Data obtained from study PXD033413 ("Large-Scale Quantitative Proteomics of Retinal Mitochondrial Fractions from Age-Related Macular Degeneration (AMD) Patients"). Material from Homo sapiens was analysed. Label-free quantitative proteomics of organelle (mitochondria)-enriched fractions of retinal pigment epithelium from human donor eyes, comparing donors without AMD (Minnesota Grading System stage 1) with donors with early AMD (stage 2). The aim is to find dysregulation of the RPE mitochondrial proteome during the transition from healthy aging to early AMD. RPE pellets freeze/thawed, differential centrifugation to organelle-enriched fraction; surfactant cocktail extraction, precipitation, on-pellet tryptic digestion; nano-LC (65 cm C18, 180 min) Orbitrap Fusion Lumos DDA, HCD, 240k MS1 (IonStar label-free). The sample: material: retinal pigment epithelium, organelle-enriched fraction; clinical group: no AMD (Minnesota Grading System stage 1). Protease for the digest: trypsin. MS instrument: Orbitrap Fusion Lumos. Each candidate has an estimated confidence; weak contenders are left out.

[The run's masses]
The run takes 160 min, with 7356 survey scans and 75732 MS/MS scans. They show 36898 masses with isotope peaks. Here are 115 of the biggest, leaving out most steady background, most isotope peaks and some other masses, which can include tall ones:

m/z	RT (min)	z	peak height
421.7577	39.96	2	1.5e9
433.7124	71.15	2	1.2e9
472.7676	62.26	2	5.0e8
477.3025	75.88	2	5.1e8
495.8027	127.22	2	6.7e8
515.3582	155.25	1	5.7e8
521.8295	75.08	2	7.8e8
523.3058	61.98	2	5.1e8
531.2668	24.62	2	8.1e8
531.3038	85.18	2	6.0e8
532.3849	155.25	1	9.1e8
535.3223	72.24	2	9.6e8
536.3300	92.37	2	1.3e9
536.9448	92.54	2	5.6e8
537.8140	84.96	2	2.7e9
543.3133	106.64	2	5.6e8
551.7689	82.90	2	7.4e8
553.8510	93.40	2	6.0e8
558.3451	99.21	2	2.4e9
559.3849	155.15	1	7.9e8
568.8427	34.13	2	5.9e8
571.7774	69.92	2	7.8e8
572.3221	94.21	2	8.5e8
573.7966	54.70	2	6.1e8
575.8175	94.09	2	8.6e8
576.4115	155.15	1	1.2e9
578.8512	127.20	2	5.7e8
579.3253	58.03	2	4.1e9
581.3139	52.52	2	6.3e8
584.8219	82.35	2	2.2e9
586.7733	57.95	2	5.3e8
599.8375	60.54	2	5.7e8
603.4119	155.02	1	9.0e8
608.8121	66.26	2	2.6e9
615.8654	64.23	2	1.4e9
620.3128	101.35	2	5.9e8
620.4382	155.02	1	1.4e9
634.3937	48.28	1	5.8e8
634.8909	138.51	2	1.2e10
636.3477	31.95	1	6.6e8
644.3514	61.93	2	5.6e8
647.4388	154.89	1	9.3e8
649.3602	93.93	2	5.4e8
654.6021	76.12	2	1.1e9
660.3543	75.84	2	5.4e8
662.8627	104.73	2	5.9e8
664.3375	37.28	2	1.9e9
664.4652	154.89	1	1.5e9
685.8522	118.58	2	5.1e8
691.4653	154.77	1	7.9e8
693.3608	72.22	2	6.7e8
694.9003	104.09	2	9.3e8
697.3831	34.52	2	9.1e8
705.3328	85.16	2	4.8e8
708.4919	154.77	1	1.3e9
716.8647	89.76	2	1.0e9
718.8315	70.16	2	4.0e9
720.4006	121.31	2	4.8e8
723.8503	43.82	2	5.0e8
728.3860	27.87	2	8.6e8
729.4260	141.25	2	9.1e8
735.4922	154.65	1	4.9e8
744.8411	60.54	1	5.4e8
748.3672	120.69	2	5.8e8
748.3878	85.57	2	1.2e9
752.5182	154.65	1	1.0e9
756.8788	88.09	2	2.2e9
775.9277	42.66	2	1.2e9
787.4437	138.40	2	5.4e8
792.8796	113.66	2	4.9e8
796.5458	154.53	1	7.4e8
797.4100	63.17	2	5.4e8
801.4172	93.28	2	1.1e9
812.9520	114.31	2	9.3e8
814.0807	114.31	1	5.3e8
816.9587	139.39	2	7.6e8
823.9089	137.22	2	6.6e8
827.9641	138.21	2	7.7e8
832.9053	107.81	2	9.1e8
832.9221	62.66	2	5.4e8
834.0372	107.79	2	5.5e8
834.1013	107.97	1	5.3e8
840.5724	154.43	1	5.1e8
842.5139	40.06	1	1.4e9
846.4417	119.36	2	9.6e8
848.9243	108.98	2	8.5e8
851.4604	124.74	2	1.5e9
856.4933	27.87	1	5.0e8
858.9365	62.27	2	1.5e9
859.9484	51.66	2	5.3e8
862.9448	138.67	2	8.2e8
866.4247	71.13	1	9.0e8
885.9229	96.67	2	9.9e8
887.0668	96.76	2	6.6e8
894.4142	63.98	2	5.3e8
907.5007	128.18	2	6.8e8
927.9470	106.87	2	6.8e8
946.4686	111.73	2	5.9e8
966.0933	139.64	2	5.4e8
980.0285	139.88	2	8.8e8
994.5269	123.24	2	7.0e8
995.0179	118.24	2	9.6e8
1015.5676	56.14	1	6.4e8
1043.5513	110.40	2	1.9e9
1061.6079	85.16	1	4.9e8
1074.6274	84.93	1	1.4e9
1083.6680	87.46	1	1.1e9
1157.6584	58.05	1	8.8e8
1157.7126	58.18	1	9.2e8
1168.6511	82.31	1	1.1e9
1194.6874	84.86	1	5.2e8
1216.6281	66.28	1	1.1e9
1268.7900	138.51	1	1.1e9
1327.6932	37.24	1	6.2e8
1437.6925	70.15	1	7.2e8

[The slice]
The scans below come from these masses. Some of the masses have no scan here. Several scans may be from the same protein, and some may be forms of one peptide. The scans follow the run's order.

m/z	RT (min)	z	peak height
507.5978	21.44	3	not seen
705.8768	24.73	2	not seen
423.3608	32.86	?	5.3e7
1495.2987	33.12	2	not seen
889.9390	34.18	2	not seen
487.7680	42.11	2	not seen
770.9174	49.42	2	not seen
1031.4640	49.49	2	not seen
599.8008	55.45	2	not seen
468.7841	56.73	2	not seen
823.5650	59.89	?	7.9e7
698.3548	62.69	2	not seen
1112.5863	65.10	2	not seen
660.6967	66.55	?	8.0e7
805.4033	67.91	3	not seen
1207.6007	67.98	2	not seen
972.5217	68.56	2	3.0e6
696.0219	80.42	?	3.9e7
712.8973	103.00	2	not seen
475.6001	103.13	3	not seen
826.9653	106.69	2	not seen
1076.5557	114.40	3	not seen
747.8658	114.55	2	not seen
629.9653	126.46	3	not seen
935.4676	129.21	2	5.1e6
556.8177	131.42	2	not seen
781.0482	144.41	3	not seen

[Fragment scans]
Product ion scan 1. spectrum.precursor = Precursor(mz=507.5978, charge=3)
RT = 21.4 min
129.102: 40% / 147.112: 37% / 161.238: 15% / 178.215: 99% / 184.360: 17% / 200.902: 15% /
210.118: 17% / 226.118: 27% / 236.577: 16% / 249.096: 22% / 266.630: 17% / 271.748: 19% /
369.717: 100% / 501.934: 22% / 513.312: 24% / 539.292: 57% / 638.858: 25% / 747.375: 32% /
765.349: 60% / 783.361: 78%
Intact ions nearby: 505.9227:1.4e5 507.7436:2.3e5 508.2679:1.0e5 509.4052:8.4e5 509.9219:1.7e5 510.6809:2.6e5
Identified fragments:
- 147.112: y1
- 513.312: y4
- 369.717: y6^2
- 638.858: y11^2
- 783.361: b7
- 129.102: y1-H2O
- 765.349: b7-H2O
- 226.118: int(PQ)
Peptide: EDIRPGDPQHTKK
Reliability: 90%

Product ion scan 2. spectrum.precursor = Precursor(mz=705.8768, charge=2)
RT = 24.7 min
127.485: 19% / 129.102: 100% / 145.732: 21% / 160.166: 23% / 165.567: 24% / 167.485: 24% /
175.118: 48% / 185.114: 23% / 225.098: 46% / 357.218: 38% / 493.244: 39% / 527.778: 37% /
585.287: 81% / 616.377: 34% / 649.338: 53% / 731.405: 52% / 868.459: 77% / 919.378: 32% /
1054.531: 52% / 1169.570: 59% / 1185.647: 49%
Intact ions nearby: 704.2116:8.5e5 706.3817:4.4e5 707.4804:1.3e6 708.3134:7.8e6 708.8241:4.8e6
Identified fragments:
- 175.118: y1
- 616.377: y5
- 731.405: y6
- 868.459: y7
- 1054.531: y8
- 527.778: y8^2
- 1169.570: y9
- 585.287: y9^2
- 649.338: y10^2
- 357.218: b3
Peptide: LKDWHDKEAIR
Reliability: 99%

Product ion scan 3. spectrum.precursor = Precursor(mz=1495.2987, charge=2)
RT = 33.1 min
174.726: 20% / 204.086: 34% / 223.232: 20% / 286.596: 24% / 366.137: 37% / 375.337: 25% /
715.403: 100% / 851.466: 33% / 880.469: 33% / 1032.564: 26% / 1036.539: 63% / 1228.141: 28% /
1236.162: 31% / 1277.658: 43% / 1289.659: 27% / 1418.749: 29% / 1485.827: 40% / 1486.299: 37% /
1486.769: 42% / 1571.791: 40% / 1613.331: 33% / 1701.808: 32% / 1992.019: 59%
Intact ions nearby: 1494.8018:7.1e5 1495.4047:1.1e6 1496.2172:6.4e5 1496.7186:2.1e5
Identified fragments:
- 715.403: y7
- 1036.539: y10
- 1571.791: y15
- 1992.019: y19
- 851.466: b9-H2O
- 1277.658: b25-NH3^2
- 1486.299: prec-NH3^2
Peptide: VTSVGNPTIKPHSVPSHTLPSHPVTPSSK selected as M+1
Reliability: 60%
Other possibilities: another sequence or form (40%)

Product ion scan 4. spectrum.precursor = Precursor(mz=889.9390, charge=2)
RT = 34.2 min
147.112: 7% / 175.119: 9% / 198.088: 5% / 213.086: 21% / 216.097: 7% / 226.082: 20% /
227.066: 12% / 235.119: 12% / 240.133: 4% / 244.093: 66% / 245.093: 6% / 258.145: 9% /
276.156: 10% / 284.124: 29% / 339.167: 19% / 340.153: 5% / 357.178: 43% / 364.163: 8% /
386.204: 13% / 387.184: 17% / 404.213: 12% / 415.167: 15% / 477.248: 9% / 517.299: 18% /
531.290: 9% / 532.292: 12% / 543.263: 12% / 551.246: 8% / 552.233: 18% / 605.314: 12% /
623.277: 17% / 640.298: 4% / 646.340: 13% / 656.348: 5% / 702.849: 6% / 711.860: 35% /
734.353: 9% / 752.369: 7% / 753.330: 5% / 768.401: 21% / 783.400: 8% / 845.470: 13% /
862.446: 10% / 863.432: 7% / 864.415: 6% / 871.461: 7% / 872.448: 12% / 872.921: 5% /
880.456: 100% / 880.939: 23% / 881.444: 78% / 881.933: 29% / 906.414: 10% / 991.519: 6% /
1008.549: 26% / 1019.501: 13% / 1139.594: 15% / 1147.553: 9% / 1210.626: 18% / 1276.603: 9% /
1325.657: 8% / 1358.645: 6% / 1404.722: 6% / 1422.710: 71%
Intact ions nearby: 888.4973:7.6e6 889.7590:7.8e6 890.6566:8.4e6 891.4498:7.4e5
Identified fragments:
- 147.112: y1
- 276.156: y2
- 404.213: y3
- 517.299: y4
- 646.340: y5
- 783.400: y6
- 880.456: y7
- 1008.549: y8
- 1139.594: y9
- 1210.626: y10
- 1325.657: y11
- 1422.710: y12
- 711.860: y12^2
- 768.401: y13^2
- 244.093: b2
- 357.178: b3
- 640.298: b6
- 752.369: b13^2
- 258.145: y2-H2O
- 386.204: y3-H2O
- 387.184: y3-NH3
- 862.446: y7-H2O
- 863.432: y7-NH3
- 991.519: y8-NH3
- 702.849: y12-H2O^2
- 226.082: b2-H2O
- 227.066: b2-NH3
- 339.167: b3-H2O
- 340.153: b3-NH3
- 551.246: b5-H2O
- 552.233: b5-NH3
- 753.330: b7-H2O
- 1358.645: b12-NH3
- 216.097: a2
- 880.939: prec-H2O^2
- 213.086: int(PD)
- 235.119: int(PH)
- 284.124: int(PDA)
- 364.163: int(PHE)
- 415.167: int(PDAM)
- 477.248: int(PHEI)
- 543.263: int(PDAMK)
- 734.353: int(PHEIQE)
Peptide: QDLPDAMKPHEIQEK
Reliability: 99%

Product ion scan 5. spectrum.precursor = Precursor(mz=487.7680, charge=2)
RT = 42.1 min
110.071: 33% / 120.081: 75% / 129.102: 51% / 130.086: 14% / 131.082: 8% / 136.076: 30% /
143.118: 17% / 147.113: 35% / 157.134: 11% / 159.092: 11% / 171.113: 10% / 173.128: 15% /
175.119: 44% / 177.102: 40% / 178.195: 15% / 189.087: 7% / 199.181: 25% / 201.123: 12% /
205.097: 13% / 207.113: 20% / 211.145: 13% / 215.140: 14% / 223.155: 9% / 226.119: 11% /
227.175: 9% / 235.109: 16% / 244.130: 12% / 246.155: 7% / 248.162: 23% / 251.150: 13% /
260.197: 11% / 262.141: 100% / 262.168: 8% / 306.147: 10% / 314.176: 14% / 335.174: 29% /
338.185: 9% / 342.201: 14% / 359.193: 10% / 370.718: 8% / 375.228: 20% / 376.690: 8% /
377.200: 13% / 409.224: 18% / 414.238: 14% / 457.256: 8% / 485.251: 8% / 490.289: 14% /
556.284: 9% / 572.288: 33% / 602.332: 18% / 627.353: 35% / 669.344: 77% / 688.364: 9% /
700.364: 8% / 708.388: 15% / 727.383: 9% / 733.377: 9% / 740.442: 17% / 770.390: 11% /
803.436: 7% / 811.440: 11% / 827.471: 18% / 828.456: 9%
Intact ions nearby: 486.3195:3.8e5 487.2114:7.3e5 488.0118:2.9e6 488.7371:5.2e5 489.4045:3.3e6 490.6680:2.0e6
Identified fragments:
- 147.113: y1
- 248.162: y2
- 377.200: y3
- 490.289: y4
- 627.353: y5
- 314.176: y5^2
- 740.442: y6
- 370.718: y6^2
- 827.471: y7
- 414.238: y7^2
- 235.109: b2
- 485.251: b4
- 727.383: b6
- 129.102: y1-H2O
- 130.086: y1-NH3
- 359.193: y3-H2O
- 207.113: a2
- 457.256: a4
- 338.185: int(SIH)
- 110.071: Imm-H
- 120.081: Imm-F
Peptide: FSIHIETK
Reliability: 99%

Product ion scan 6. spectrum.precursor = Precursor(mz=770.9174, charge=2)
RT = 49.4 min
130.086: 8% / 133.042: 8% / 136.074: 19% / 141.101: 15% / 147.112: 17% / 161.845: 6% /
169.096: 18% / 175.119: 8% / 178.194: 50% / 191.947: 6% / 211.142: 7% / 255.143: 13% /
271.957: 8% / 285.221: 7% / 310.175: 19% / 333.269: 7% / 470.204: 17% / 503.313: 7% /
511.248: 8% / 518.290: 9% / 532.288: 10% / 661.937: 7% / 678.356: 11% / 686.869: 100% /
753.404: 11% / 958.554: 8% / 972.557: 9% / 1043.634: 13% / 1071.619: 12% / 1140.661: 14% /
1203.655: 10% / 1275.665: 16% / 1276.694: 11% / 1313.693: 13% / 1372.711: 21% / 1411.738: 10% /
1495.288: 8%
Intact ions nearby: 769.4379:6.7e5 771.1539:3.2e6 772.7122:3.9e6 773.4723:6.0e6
Identified fragments:
- 147.112: y1
- 310.175: y2
- 470.204: y3
- 686.869: y12^2
- 169.096: b2
- 1071.619: b11
- 130.086: y1-NH3
- 678.356: y12-NH3^2
- 141.101: a2
- 1043.634: a11
- 211.142: int(PL)
- 133.042: Imm-C(cam)
- 136.074: Imm-Y
Peptide: PAPPLRPSAALC(+57.02)YK
Reliability: 90%

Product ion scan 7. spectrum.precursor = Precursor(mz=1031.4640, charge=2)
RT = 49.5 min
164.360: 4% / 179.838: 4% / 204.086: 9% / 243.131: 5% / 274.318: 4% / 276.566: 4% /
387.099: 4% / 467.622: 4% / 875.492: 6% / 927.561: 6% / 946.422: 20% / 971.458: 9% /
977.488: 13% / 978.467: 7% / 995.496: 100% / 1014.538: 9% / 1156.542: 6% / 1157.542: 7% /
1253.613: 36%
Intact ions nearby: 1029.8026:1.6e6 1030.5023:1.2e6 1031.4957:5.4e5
Identified fragments:
- 946.422: y8
- 1156.542: y10
- 1253.613: y11
- 243.131: b2
- 1157.542: y10 13C
Peptide: IEQC(+57.02)DYPPLPGEHYSEK
Reliability: 90%

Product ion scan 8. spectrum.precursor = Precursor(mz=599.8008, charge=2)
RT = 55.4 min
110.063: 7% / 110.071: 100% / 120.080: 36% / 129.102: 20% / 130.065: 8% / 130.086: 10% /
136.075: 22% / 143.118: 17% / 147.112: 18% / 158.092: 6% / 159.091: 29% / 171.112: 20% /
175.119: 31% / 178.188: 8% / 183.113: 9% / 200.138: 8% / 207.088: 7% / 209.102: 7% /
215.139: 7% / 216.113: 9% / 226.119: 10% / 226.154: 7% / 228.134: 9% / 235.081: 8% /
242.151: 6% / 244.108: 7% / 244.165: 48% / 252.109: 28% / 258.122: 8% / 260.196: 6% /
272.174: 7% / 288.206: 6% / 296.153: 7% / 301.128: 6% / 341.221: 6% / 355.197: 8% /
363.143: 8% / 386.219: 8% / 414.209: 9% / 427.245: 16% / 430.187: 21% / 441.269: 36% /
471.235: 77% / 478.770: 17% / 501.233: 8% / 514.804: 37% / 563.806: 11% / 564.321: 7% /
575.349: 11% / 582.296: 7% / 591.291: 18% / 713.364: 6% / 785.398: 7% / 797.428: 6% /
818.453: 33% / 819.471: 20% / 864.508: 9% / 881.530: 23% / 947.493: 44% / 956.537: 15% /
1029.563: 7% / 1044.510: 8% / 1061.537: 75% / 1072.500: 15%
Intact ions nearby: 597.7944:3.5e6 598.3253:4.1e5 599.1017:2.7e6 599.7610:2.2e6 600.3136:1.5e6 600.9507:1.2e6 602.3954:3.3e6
Identified fragments:
- 175.119: y1
- 288.206: y2
- 575.349: y5
- 818.453: y7
- 947.493: y8
- 1061.537: y9
- 252.109: b2
- 158.092: y1-NH3
- 1044.510: y9-NH3
- 235.081: b2-NH3
- 363.143: b3-H2O
- 591.291: prec-NH3^2
- 110.071: Imm-H
- 159.091: Imm-W
Peptide: HNEGWSSLLR
Reliability: 99%

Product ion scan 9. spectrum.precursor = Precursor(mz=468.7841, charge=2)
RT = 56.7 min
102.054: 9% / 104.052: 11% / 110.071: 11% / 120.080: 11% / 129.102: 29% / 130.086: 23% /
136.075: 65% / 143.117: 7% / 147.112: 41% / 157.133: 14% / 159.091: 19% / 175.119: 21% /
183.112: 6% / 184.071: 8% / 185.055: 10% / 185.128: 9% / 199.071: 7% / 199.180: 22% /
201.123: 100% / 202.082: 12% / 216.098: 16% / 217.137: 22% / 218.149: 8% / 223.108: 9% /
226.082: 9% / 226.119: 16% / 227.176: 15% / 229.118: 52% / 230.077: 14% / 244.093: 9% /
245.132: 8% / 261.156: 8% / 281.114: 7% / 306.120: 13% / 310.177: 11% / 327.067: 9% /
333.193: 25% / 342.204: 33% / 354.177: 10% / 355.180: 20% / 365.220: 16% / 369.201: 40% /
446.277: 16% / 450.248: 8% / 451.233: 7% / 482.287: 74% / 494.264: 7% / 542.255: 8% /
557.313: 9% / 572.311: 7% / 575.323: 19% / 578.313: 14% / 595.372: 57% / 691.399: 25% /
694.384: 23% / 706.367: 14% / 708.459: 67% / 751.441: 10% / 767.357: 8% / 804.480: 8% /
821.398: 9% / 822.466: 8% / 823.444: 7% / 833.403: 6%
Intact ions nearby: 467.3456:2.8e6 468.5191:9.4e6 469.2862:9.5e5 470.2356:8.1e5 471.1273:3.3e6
Identified fragments:
- 175.119: y1
- 369.201: y3
- 482.287: y4
- 595.372: y5
- 708.459: y6
- 229.118: b2
- 342.204: b3
- 201.123: a2
- 110.071: Imm-H
Peptide: DILLIGHR
Reliability: 99%

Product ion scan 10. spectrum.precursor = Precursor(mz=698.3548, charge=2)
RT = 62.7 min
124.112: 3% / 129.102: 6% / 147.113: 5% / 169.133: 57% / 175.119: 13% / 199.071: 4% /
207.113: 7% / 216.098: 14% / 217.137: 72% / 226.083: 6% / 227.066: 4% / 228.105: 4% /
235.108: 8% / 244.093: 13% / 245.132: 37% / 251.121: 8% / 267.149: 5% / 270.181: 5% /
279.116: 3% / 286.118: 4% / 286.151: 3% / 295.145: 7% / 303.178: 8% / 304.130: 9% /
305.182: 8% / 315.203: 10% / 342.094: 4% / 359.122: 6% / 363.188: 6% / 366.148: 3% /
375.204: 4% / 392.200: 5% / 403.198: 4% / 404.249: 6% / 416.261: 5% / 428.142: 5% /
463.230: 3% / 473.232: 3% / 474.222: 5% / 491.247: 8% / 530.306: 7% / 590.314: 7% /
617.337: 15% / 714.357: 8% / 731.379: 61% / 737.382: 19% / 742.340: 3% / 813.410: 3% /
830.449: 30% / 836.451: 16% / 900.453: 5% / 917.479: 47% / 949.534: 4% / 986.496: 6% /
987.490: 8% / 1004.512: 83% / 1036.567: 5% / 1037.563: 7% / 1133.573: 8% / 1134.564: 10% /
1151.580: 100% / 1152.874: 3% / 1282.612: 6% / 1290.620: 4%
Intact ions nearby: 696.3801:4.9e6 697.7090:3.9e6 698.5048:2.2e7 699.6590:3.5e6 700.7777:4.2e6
Identified fragments:
- 175.119: y1
- 303.178: y2
- 416.261: y3
- 530.306: y4
- 617.337: y5
- 731.379: y6
- 830.449: y7
- 917.479: y8
- 1004.512: y9
- 1151.580: y10
- 1282.612: y11
- 245.132: b2
- 392.200: b3
- 286.151: y2-NH3
- 714.357: y6-NH3
- 900.453: y8-NH3
- 986.496: y9-H2O
- 987.490: y9-NH3
- 1133.573: y10-H2O
- 1134.564: y10-NH3
- 217.137: a2
- 207.113: int(FS-CO)
- 235.108: int(FS)
- 251.121: int(MF-CO)
- 279.116: int(MF)
- 366.148: int(MFS)
Peptide: LMFSSVNSNLQR
Reliability: 99%

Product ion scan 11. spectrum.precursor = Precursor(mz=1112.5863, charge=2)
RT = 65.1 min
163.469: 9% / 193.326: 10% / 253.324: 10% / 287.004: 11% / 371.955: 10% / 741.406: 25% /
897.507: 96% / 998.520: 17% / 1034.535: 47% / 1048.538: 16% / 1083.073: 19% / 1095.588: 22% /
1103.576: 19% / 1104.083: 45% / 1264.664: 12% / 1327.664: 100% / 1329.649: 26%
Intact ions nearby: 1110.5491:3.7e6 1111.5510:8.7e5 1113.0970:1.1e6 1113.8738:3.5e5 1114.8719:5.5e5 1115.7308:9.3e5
Identified fragments:
- 897.507: y8
- 998.520: b9
- 1327.664: b12
- 1103.576: prec-H2O^2
- 1104.083: prec-NH3^2
Peptide: VLMATNRPDTLDPALMRPGR
Reliability: 60%
Other possibilities: another sequence or form (40%)

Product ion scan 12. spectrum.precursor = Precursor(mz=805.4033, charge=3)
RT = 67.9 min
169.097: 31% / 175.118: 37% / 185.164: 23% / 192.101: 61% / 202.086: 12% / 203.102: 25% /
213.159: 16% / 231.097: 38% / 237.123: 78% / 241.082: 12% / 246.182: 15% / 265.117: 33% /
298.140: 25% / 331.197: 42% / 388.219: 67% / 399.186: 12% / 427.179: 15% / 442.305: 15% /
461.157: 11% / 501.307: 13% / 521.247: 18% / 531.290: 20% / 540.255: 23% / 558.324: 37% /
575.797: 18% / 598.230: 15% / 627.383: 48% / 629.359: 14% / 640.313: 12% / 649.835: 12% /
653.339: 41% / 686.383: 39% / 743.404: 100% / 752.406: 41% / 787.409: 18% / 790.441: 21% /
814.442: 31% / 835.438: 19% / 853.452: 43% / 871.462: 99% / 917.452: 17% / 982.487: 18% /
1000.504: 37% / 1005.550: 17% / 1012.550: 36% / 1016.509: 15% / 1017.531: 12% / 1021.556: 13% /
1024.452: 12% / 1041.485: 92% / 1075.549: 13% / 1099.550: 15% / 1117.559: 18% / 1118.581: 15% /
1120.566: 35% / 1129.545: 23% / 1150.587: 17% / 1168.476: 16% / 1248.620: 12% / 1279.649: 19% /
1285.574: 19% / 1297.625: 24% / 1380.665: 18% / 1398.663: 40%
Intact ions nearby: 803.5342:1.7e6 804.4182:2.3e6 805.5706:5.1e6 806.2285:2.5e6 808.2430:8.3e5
Identified fragments:
- 331.197: y3
- 388.219: y4
- 501.307: y5
- 558.324: y6
- 629.359: y7
- 686.383: y8
- 743.404: y9
- 814.442: y10
- 871.462: y11
- 1000.504: y12
- 1129.545: y13
- 1297.625: y15
- 1075.549: y23^2
- 265.117: b2
- 917.452: b8
- 1016.509: b9
- 1117.559: b10
- 853.452: y11-H2O
- 982.487: y12-H2O
- 640.313: y15-H2O^2
- 1380.665: y16-H2O
- 1099.550: b10-H2O
- 237.123: a2
- 169.097: int(PA)
- 185.164: int(LV-CO)
- 213.159: int(LV)
- 298.140: int(PAE)
- 399.186: int(TPAE)
- 427.179: int(PAEE)
- 540.255: int(PAYAH)
- 653.339: int(PAYAHL)
Peptide: YTPAYAHLVTPAEEGAGGAGLGPSK
Reliability: 99%

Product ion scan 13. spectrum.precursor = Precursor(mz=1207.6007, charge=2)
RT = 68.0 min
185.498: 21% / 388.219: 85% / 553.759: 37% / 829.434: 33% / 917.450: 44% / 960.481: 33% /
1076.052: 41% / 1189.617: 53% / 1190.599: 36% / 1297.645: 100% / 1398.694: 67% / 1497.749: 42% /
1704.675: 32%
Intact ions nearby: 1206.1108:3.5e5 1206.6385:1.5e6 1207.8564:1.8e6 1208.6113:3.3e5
Same neutral mass as scan 12, at another charge and at about the same time. Shared peaks include that scan's b8, y4 and y15.
Identified fragments:
- 388.219: y4
- 1297.645: y15
- 1398.694: y16
- 1497.749: y17
- 917.450: b8
Peptide: YTPAYAHLVTPAEEGAGGAGLGPSK
Reliability: 60%
Other possibilities: another sequence or form (40%)

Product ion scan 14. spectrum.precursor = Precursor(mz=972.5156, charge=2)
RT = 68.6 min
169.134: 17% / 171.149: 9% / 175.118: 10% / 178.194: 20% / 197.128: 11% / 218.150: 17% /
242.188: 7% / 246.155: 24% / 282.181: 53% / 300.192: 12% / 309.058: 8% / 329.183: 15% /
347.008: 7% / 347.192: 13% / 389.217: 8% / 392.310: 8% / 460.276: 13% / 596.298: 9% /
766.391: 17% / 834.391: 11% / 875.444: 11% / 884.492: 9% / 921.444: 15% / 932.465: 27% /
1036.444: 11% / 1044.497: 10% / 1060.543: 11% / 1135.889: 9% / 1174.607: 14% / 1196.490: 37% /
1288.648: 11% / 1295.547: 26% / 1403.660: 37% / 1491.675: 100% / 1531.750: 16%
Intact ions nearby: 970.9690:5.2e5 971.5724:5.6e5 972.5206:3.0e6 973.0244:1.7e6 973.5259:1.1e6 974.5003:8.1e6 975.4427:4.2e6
Identified fragments:
- 218.150: y2
- 347.192: y3
- 460.276: y4
- 875.444: y8
- 932.465: y9
- 1288.648: y12
- 1403.660: y13
- 1531.750: y14
- 766.391: y14^2
- 300.192: b3
- 329.183: y3-H2O
- 282.181: b3-H2O
- 242.188: int(LK)
Peptide: VSLLKDDLQGAQSEIEAK
Reliability: 99%

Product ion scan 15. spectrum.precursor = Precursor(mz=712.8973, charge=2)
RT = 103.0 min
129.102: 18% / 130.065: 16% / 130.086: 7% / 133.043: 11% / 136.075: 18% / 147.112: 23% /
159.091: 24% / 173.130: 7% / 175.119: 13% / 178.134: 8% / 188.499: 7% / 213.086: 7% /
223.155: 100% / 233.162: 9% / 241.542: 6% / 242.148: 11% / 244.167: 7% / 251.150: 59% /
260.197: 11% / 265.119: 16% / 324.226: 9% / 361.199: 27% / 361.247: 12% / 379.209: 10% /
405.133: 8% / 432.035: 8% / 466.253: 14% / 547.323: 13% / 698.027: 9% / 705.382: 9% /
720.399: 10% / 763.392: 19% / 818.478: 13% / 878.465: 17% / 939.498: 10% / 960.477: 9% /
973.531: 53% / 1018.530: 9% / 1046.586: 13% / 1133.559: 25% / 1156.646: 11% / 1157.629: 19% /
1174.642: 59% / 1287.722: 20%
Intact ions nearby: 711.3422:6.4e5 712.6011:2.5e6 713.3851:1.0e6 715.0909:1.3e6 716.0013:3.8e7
Identified fragments:
- 147.112: y1
- 260.197: y2
- 361.247: y3
- 547.323: y4
- 705.382: y6
- 818.478: y7
- 1046.586: y9
- 1174.642: y10
- 1287.722: y11
- 251.150: b2
- 379.209: b3
- 720.399: b6
- 878.465: b8
- 129.102: y1-H2O
- 130.086: y1-NH3
- 1156.646: y10-H2O
- 1157.629: y10-NH3
- 361.199: b3-H2O
- 223.155: a2
- 242.148: int(IQ)
- 159.091: Imm-W
Peptide: HIQIDLSAWTLK
Reliability: 99%

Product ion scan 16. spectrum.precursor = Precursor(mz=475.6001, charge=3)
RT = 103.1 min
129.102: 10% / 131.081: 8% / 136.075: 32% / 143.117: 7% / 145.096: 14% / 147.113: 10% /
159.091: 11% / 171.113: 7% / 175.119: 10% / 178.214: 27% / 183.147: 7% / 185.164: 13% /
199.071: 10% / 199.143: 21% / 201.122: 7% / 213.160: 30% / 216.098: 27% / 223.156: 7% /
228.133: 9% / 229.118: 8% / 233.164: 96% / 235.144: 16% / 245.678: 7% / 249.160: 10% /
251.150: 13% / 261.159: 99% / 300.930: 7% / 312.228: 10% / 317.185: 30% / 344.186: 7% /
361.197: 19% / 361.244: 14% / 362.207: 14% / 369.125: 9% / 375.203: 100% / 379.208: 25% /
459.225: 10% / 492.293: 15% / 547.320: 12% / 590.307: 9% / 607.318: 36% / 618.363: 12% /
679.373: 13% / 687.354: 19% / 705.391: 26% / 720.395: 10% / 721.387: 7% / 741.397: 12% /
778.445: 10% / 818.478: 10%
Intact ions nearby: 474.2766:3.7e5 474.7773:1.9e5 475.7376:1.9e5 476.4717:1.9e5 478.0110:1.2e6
Same neutral mass as scan 15, in a different charge state and at about the same time. Recurring here: that scan's b2, b3, b6, y1, y3, y4, y6 and y7.
Identified fragments:
- 147.113: y1
- 361.244: y3
- 547.320: y4
- 618.363: y5
- 705.391: y6
- 818.478: y7
- 251.150: b2
- 379.208: b3
- 492.293: b4
- 607.318: b5
- 720.395: b6
- 129.102: y1-H2O
- 361.197: b3-H2O
- 223.156: a2
- 159.091: Imm-W
Peptide: HIQIDLSAWTLK
Reliability: 99%

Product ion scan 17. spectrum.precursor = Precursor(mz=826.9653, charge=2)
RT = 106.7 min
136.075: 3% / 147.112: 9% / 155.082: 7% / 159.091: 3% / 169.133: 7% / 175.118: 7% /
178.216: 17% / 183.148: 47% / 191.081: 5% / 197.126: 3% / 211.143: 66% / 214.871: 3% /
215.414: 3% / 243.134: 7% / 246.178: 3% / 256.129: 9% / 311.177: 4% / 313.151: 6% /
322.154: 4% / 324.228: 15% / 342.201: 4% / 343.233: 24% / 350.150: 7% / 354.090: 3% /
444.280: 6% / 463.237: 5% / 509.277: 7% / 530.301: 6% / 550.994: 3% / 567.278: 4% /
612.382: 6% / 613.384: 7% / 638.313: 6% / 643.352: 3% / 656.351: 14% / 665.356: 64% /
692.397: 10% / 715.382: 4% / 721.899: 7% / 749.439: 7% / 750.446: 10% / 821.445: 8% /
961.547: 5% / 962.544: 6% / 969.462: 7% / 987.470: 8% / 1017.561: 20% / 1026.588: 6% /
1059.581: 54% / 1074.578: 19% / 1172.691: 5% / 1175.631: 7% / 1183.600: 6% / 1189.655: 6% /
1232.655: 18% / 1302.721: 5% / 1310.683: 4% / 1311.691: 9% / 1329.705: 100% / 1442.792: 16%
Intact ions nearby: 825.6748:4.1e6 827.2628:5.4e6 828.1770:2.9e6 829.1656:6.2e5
Identified fragments:
- 147.112: y1
- 246.178: y2
- 343.233: y3
- 444.280: y4
- 692.397: y6
- 821.445: y7
- 1017.561: y9
- 509.277: y9^2
- 1074.578: y10
- 1175.631: y11
- 1232.655: y12
- 1329.705: y13
- 665.356: y13^2
- 1442.792: y14
- 721.899: y14^2
- 211.143: b2
- 324.228: b3
- 961.547: b10
- 1310.683: b13
- 1311.691: y13-H2O
- 656.351: y13-H2O^2
- 183.148: a2
- 155.082: int(PG)
- 256.129: int(PGT)
- 313.151: int(PGTG)
Peptide: LPLPGTGPVEFTTPVK
Reliability: 99%

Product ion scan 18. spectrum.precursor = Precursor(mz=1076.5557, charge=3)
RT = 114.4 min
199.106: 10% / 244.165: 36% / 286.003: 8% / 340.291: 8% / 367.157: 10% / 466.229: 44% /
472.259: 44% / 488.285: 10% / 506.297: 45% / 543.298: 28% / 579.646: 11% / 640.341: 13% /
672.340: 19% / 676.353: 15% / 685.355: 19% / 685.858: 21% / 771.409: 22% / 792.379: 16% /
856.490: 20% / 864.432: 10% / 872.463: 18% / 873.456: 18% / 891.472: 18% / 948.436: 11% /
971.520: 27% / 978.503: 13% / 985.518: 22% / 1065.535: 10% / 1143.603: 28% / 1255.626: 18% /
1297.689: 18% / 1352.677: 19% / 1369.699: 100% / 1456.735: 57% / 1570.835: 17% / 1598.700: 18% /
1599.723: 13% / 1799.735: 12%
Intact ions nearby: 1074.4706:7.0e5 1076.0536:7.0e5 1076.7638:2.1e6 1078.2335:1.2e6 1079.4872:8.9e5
Identified fragments: none made
Peptide: none found
Seems to contain ions of: KYTLPPGVDPTQVSSSLSPEGTLTVEAPMPK [z=3] - y2 244.165, y4 472.259, b4 506.297, y5 543.298, y6 672.340, y7 771.409, b8 856.490, b9 971.520, y11 1143.603, y13 1369.699, y14 1456.735

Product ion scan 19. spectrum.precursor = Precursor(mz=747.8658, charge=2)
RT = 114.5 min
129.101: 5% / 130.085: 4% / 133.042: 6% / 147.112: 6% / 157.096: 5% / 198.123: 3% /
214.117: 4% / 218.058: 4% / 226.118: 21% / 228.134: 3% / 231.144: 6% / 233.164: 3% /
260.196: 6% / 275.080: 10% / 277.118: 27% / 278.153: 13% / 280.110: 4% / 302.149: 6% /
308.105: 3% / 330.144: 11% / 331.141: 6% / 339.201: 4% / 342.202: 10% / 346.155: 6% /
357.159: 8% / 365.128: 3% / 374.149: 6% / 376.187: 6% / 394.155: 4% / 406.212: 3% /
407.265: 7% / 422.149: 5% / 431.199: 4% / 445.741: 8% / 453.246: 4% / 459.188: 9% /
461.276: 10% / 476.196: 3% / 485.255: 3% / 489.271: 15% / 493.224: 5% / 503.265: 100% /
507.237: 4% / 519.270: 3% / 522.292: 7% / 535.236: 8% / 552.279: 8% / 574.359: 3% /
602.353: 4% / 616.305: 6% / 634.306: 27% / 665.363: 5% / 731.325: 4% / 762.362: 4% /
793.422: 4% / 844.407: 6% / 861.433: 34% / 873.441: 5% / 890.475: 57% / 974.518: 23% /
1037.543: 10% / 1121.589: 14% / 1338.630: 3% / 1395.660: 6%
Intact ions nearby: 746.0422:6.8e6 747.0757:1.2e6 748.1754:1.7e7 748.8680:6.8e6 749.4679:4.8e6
Identified fragments:
- 147.112: y1
- 278.153: y2
- 406.212: y3
- 503.265: y4
- 974.518: y8
- 1121.589: y9
- 1338.630: y11
- 1395.660: y12
- 157.096: b2
- 214.117: b3
- 374.149: b4
- 634.306: b6
- 861.433: b8
- 130.085: y1-NH3
- 485.255: y4-H2O
- 731.325: b7-NH3
- 844.407: b8-NH3
- 129.101: a2
- 346.155: a4
- 198.123: int(PQ-CO)
- 218.058: int(GC(+57.02))
- 226.118: int(PQ)
- 228.134: int(LN)
- 275.080: int(GGC(+57.02))
- 280.110: int(C(+57.02)F-CO)
- 308.105: int(C(+57.02)F)
- 357.159: int(MPQ)
- 365.128: int(GC(+57.02)F)
- 422.149: int(GGC(+57.02)F)
- 535.236: int(C(+57.02)FLN)
- 133.042: Imm-C(cam)
Peptide: VGGC(+57.02)FLNLMPQMK
Reliability: 99%

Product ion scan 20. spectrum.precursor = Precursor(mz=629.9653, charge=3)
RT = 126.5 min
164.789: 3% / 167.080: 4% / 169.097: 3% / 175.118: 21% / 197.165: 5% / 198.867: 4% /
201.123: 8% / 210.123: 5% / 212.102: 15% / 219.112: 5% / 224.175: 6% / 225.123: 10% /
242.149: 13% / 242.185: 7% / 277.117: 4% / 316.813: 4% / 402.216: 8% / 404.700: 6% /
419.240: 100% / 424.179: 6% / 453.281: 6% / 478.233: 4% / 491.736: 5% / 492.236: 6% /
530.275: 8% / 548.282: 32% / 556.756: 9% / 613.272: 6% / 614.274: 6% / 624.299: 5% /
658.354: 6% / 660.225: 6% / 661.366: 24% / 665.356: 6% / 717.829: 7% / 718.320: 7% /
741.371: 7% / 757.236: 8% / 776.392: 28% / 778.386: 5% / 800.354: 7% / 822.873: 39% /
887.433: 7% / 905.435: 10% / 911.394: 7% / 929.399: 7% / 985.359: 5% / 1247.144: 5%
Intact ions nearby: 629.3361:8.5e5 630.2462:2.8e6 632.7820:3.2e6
Identified fragments:
- 175.118: y1
- 419.240: y3
- 210.123: y3^2
- 548.282: y4
- 661.366: y5
- 776.392: y6
- 905.435: y7
- 718.320: y11^2
- 242.185: b2
- 453.281: b4
- 492.236: b8^2
- 556.756: b9^2
- 614.274: b10^2
- 402.216: y3-NH3
- 530.275: y4-H2O
- 887.433: y7-H2O
- 224.175: b2-H2O
- 624.299: prec-NH3^3
- 212.102: int(PN)
- 277.117: int(FE)
- 660.225: int(PD(+23.96)FFE)
Peptide: KIPNPDFFEDLEPFR and an aluminium ion in place of three protons (+23.958 Da), position not fixed by the fragments
Reliability: 90%

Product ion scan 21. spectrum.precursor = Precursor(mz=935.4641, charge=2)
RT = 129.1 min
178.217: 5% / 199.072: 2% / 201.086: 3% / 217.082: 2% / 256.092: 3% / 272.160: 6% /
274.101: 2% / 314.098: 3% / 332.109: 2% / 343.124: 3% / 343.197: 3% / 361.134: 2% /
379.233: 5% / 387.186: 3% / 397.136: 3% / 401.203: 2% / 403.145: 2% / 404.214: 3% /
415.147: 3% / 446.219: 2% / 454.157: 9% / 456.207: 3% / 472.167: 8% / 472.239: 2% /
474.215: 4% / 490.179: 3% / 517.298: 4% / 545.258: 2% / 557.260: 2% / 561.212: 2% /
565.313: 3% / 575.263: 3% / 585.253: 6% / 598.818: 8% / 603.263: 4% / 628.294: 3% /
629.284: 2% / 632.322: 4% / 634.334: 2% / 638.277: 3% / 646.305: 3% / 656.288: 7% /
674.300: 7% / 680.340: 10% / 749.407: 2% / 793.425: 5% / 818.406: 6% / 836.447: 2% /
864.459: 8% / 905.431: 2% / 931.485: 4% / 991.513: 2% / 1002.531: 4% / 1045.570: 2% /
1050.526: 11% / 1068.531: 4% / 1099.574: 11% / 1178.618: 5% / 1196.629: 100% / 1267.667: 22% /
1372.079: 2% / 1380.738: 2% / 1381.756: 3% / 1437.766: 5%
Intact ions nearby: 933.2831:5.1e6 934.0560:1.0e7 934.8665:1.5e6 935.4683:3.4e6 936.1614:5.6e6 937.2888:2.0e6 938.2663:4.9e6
Identified fragments:
- 404.214: y4
- 517.298: y5
- 632.322: y6
- 818.406: y7
- 931.485: y8
- 1002.531: y9
- 1099.574: y10
- 1196.629: y11
- 598.818: y11^2
- 1267.667: y12
- 634.334: y12^2
- 1380.738: y13
- 1437.766: y14
- 217.082: b2
- 332.109: b3
- 490.179: b5
- 603.263: b6
- 674.300: b7
- 387.186: y4-NH3
- 1178.618: y11-H2O
- 199.072: b2-H2O
- 314.098: b3-H2O
- 415.147: b4-H2O
- 472.167: b5-H2O
- 585.253: b6-H2O
- 656.288: b7-H2O
- 575.263: a6
- 646.305: a7
- 256.092: int(DTG-H2O)
- 272.160: int(TGL)
- 274.101: int(DTG)
- 343.197: int(TGLA)
- 361.134: int(SDTG)
- 379.233: int(LAPP)
- 565.313: int(PPALW)
- 680.340: int(PPALWD)
Peptide: ESDTGLAPPALWDLAADK
Reliability: 99%

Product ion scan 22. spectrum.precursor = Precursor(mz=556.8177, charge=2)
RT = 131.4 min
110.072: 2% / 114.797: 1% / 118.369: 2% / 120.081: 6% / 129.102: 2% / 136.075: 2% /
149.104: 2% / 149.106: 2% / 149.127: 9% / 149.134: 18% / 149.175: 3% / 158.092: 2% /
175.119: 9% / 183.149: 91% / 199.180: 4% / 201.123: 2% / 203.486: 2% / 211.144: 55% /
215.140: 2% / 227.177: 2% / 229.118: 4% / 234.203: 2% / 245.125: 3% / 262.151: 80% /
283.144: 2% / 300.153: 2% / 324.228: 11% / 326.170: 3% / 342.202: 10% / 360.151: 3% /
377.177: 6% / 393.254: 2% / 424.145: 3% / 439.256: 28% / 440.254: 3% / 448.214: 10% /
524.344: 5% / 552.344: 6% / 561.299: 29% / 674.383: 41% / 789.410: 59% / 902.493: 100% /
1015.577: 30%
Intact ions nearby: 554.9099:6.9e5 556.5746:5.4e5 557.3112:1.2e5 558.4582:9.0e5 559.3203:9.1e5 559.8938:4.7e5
Identified fragments:
- 175.119: y1
- 262.151: y2
- 377.177: y3
- 448.214: y4
- 561.299: y5
- 674.383: y6
- 789.410: y7
- 902.493: y8
- 1015.577: y9
- 211.144: b2
- 324.228: b3
- 439.256: b4
- 552.344: b5
- 158.092: y1-NH3
- 245.125: y2-NH3
- 360.151: y3-NH3
- 183.149: a2
- 524.344: a5
- 199.180: int(LL-CO)
- 201.123: int(LD-CO)
- 227.177: int(LL)
- 229.118: int(LD)
- 300.153: int(LAD)
- 342.202: int(LLD)
Peptide: PLLDILADSR
Reliability: 99%

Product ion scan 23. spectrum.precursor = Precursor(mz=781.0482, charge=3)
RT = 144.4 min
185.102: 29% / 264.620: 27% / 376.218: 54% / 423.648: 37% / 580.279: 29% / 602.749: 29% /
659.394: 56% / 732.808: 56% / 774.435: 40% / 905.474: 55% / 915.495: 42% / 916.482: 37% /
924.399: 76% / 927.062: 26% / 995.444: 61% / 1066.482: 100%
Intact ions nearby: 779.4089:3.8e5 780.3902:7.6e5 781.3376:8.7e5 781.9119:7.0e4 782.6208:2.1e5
Identified fragments:
- 376.218: y4
- 774.435: y8
- 905.474: y9
- 924.399: b9
- 995.444: b10
- 1066.482: b11
Peptide: (+42.01)-ASDASHALEAALEQMDGIIAGTK
Reliability: 90%

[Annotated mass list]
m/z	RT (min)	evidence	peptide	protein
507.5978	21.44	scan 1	EDIRPGDPQHTKK	GALNT10
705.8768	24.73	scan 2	LKDWHDKEAIR	GALNT10
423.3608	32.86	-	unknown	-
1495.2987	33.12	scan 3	VTSVGNPTIKPHSVPSHTLPSHPVTPSSK selected as M+1 (uncertain)	ARHGEF7, if the peptide is right
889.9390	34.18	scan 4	QDLPDAMKPHEIQEK	ARF6
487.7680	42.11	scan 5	FSIHIETK	PITPNC1
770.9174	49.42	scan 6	PAPPLRPSAALC(+57.02)YK	ARHGEF7
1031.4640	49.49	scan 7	IEQC(+57.02)DYPPLPGEHYSEK	NEK6
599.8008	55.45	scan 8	HNEGWSSLLR	GALNT10
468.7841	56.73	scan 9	DILLIGHR	PITPNC1
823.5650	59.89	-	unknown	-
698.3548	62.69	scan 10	LMFSSVNSNLQR	MARCHF5
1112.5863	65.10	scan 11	VLMATNRPDTLDPALMRPGR (uncertain)	PSMC2, if the peptide is right
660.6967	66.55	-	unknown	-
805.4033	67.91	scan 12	YTPAYAHLVTPAEEGAGGAGLGPSK	PEX5
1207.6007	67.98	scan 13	YTPAYAHLVTPAEEGAGGAGLGPSK (uncertain)	PEX5, if the peptide is right
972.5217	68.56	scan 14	VSLLKDDLQGAQSEIEAK	SLMAP
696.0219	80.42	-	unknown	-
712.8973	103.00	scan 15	HIQIDLSAWTLK	BMP3
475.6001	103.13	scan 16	HIQIDLSAWTLK	BMP3
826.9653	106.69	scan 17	LPLPGTGPVEFTTPVK	SCAP
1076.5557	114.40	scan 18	unknown	-
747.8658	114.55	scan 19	VGGC(+57.02)FLNLMPQMK	ARHGEF7
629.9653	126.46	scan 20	KIPNPDFFEDLEPFR with an aluminium ion in place of three protons (+23.958 Da) (unlocalised)	CANX
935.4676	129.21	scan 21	ESDTGLAPPALWDLAADK	PSMC2
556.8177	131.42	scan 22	PLLDILADSR	MOGS
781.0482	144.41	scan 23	(+42.01)-ASDASHALEAALEQMDGIIAGTK	PPFIBP2

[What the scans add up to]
- Scans 1, 2 and 8: 3 peptides of Polypeptide N-acetylgalactosaminyltransferase 10 (GALNT10, Q86SR1). These scans cover residues 71-81, 154-163 and 509-521 of its 603 residues.
- Scans 5 and 9: 2 peptides of Cytoplasmic phosphatidylinositol transfer protein 1 (PITPNC1, Q9UKF7). These scans cover residues 105-112 and 210-217 of its 332 residues.
- Scans 6 and 19: 2 peptides of Rho guanine nucleotide exchange factor 7 (ARHGEF7, Q14155). These scans cover residues 346-358 and 657-670 of its 803 residues. Scan 3 may belong here too.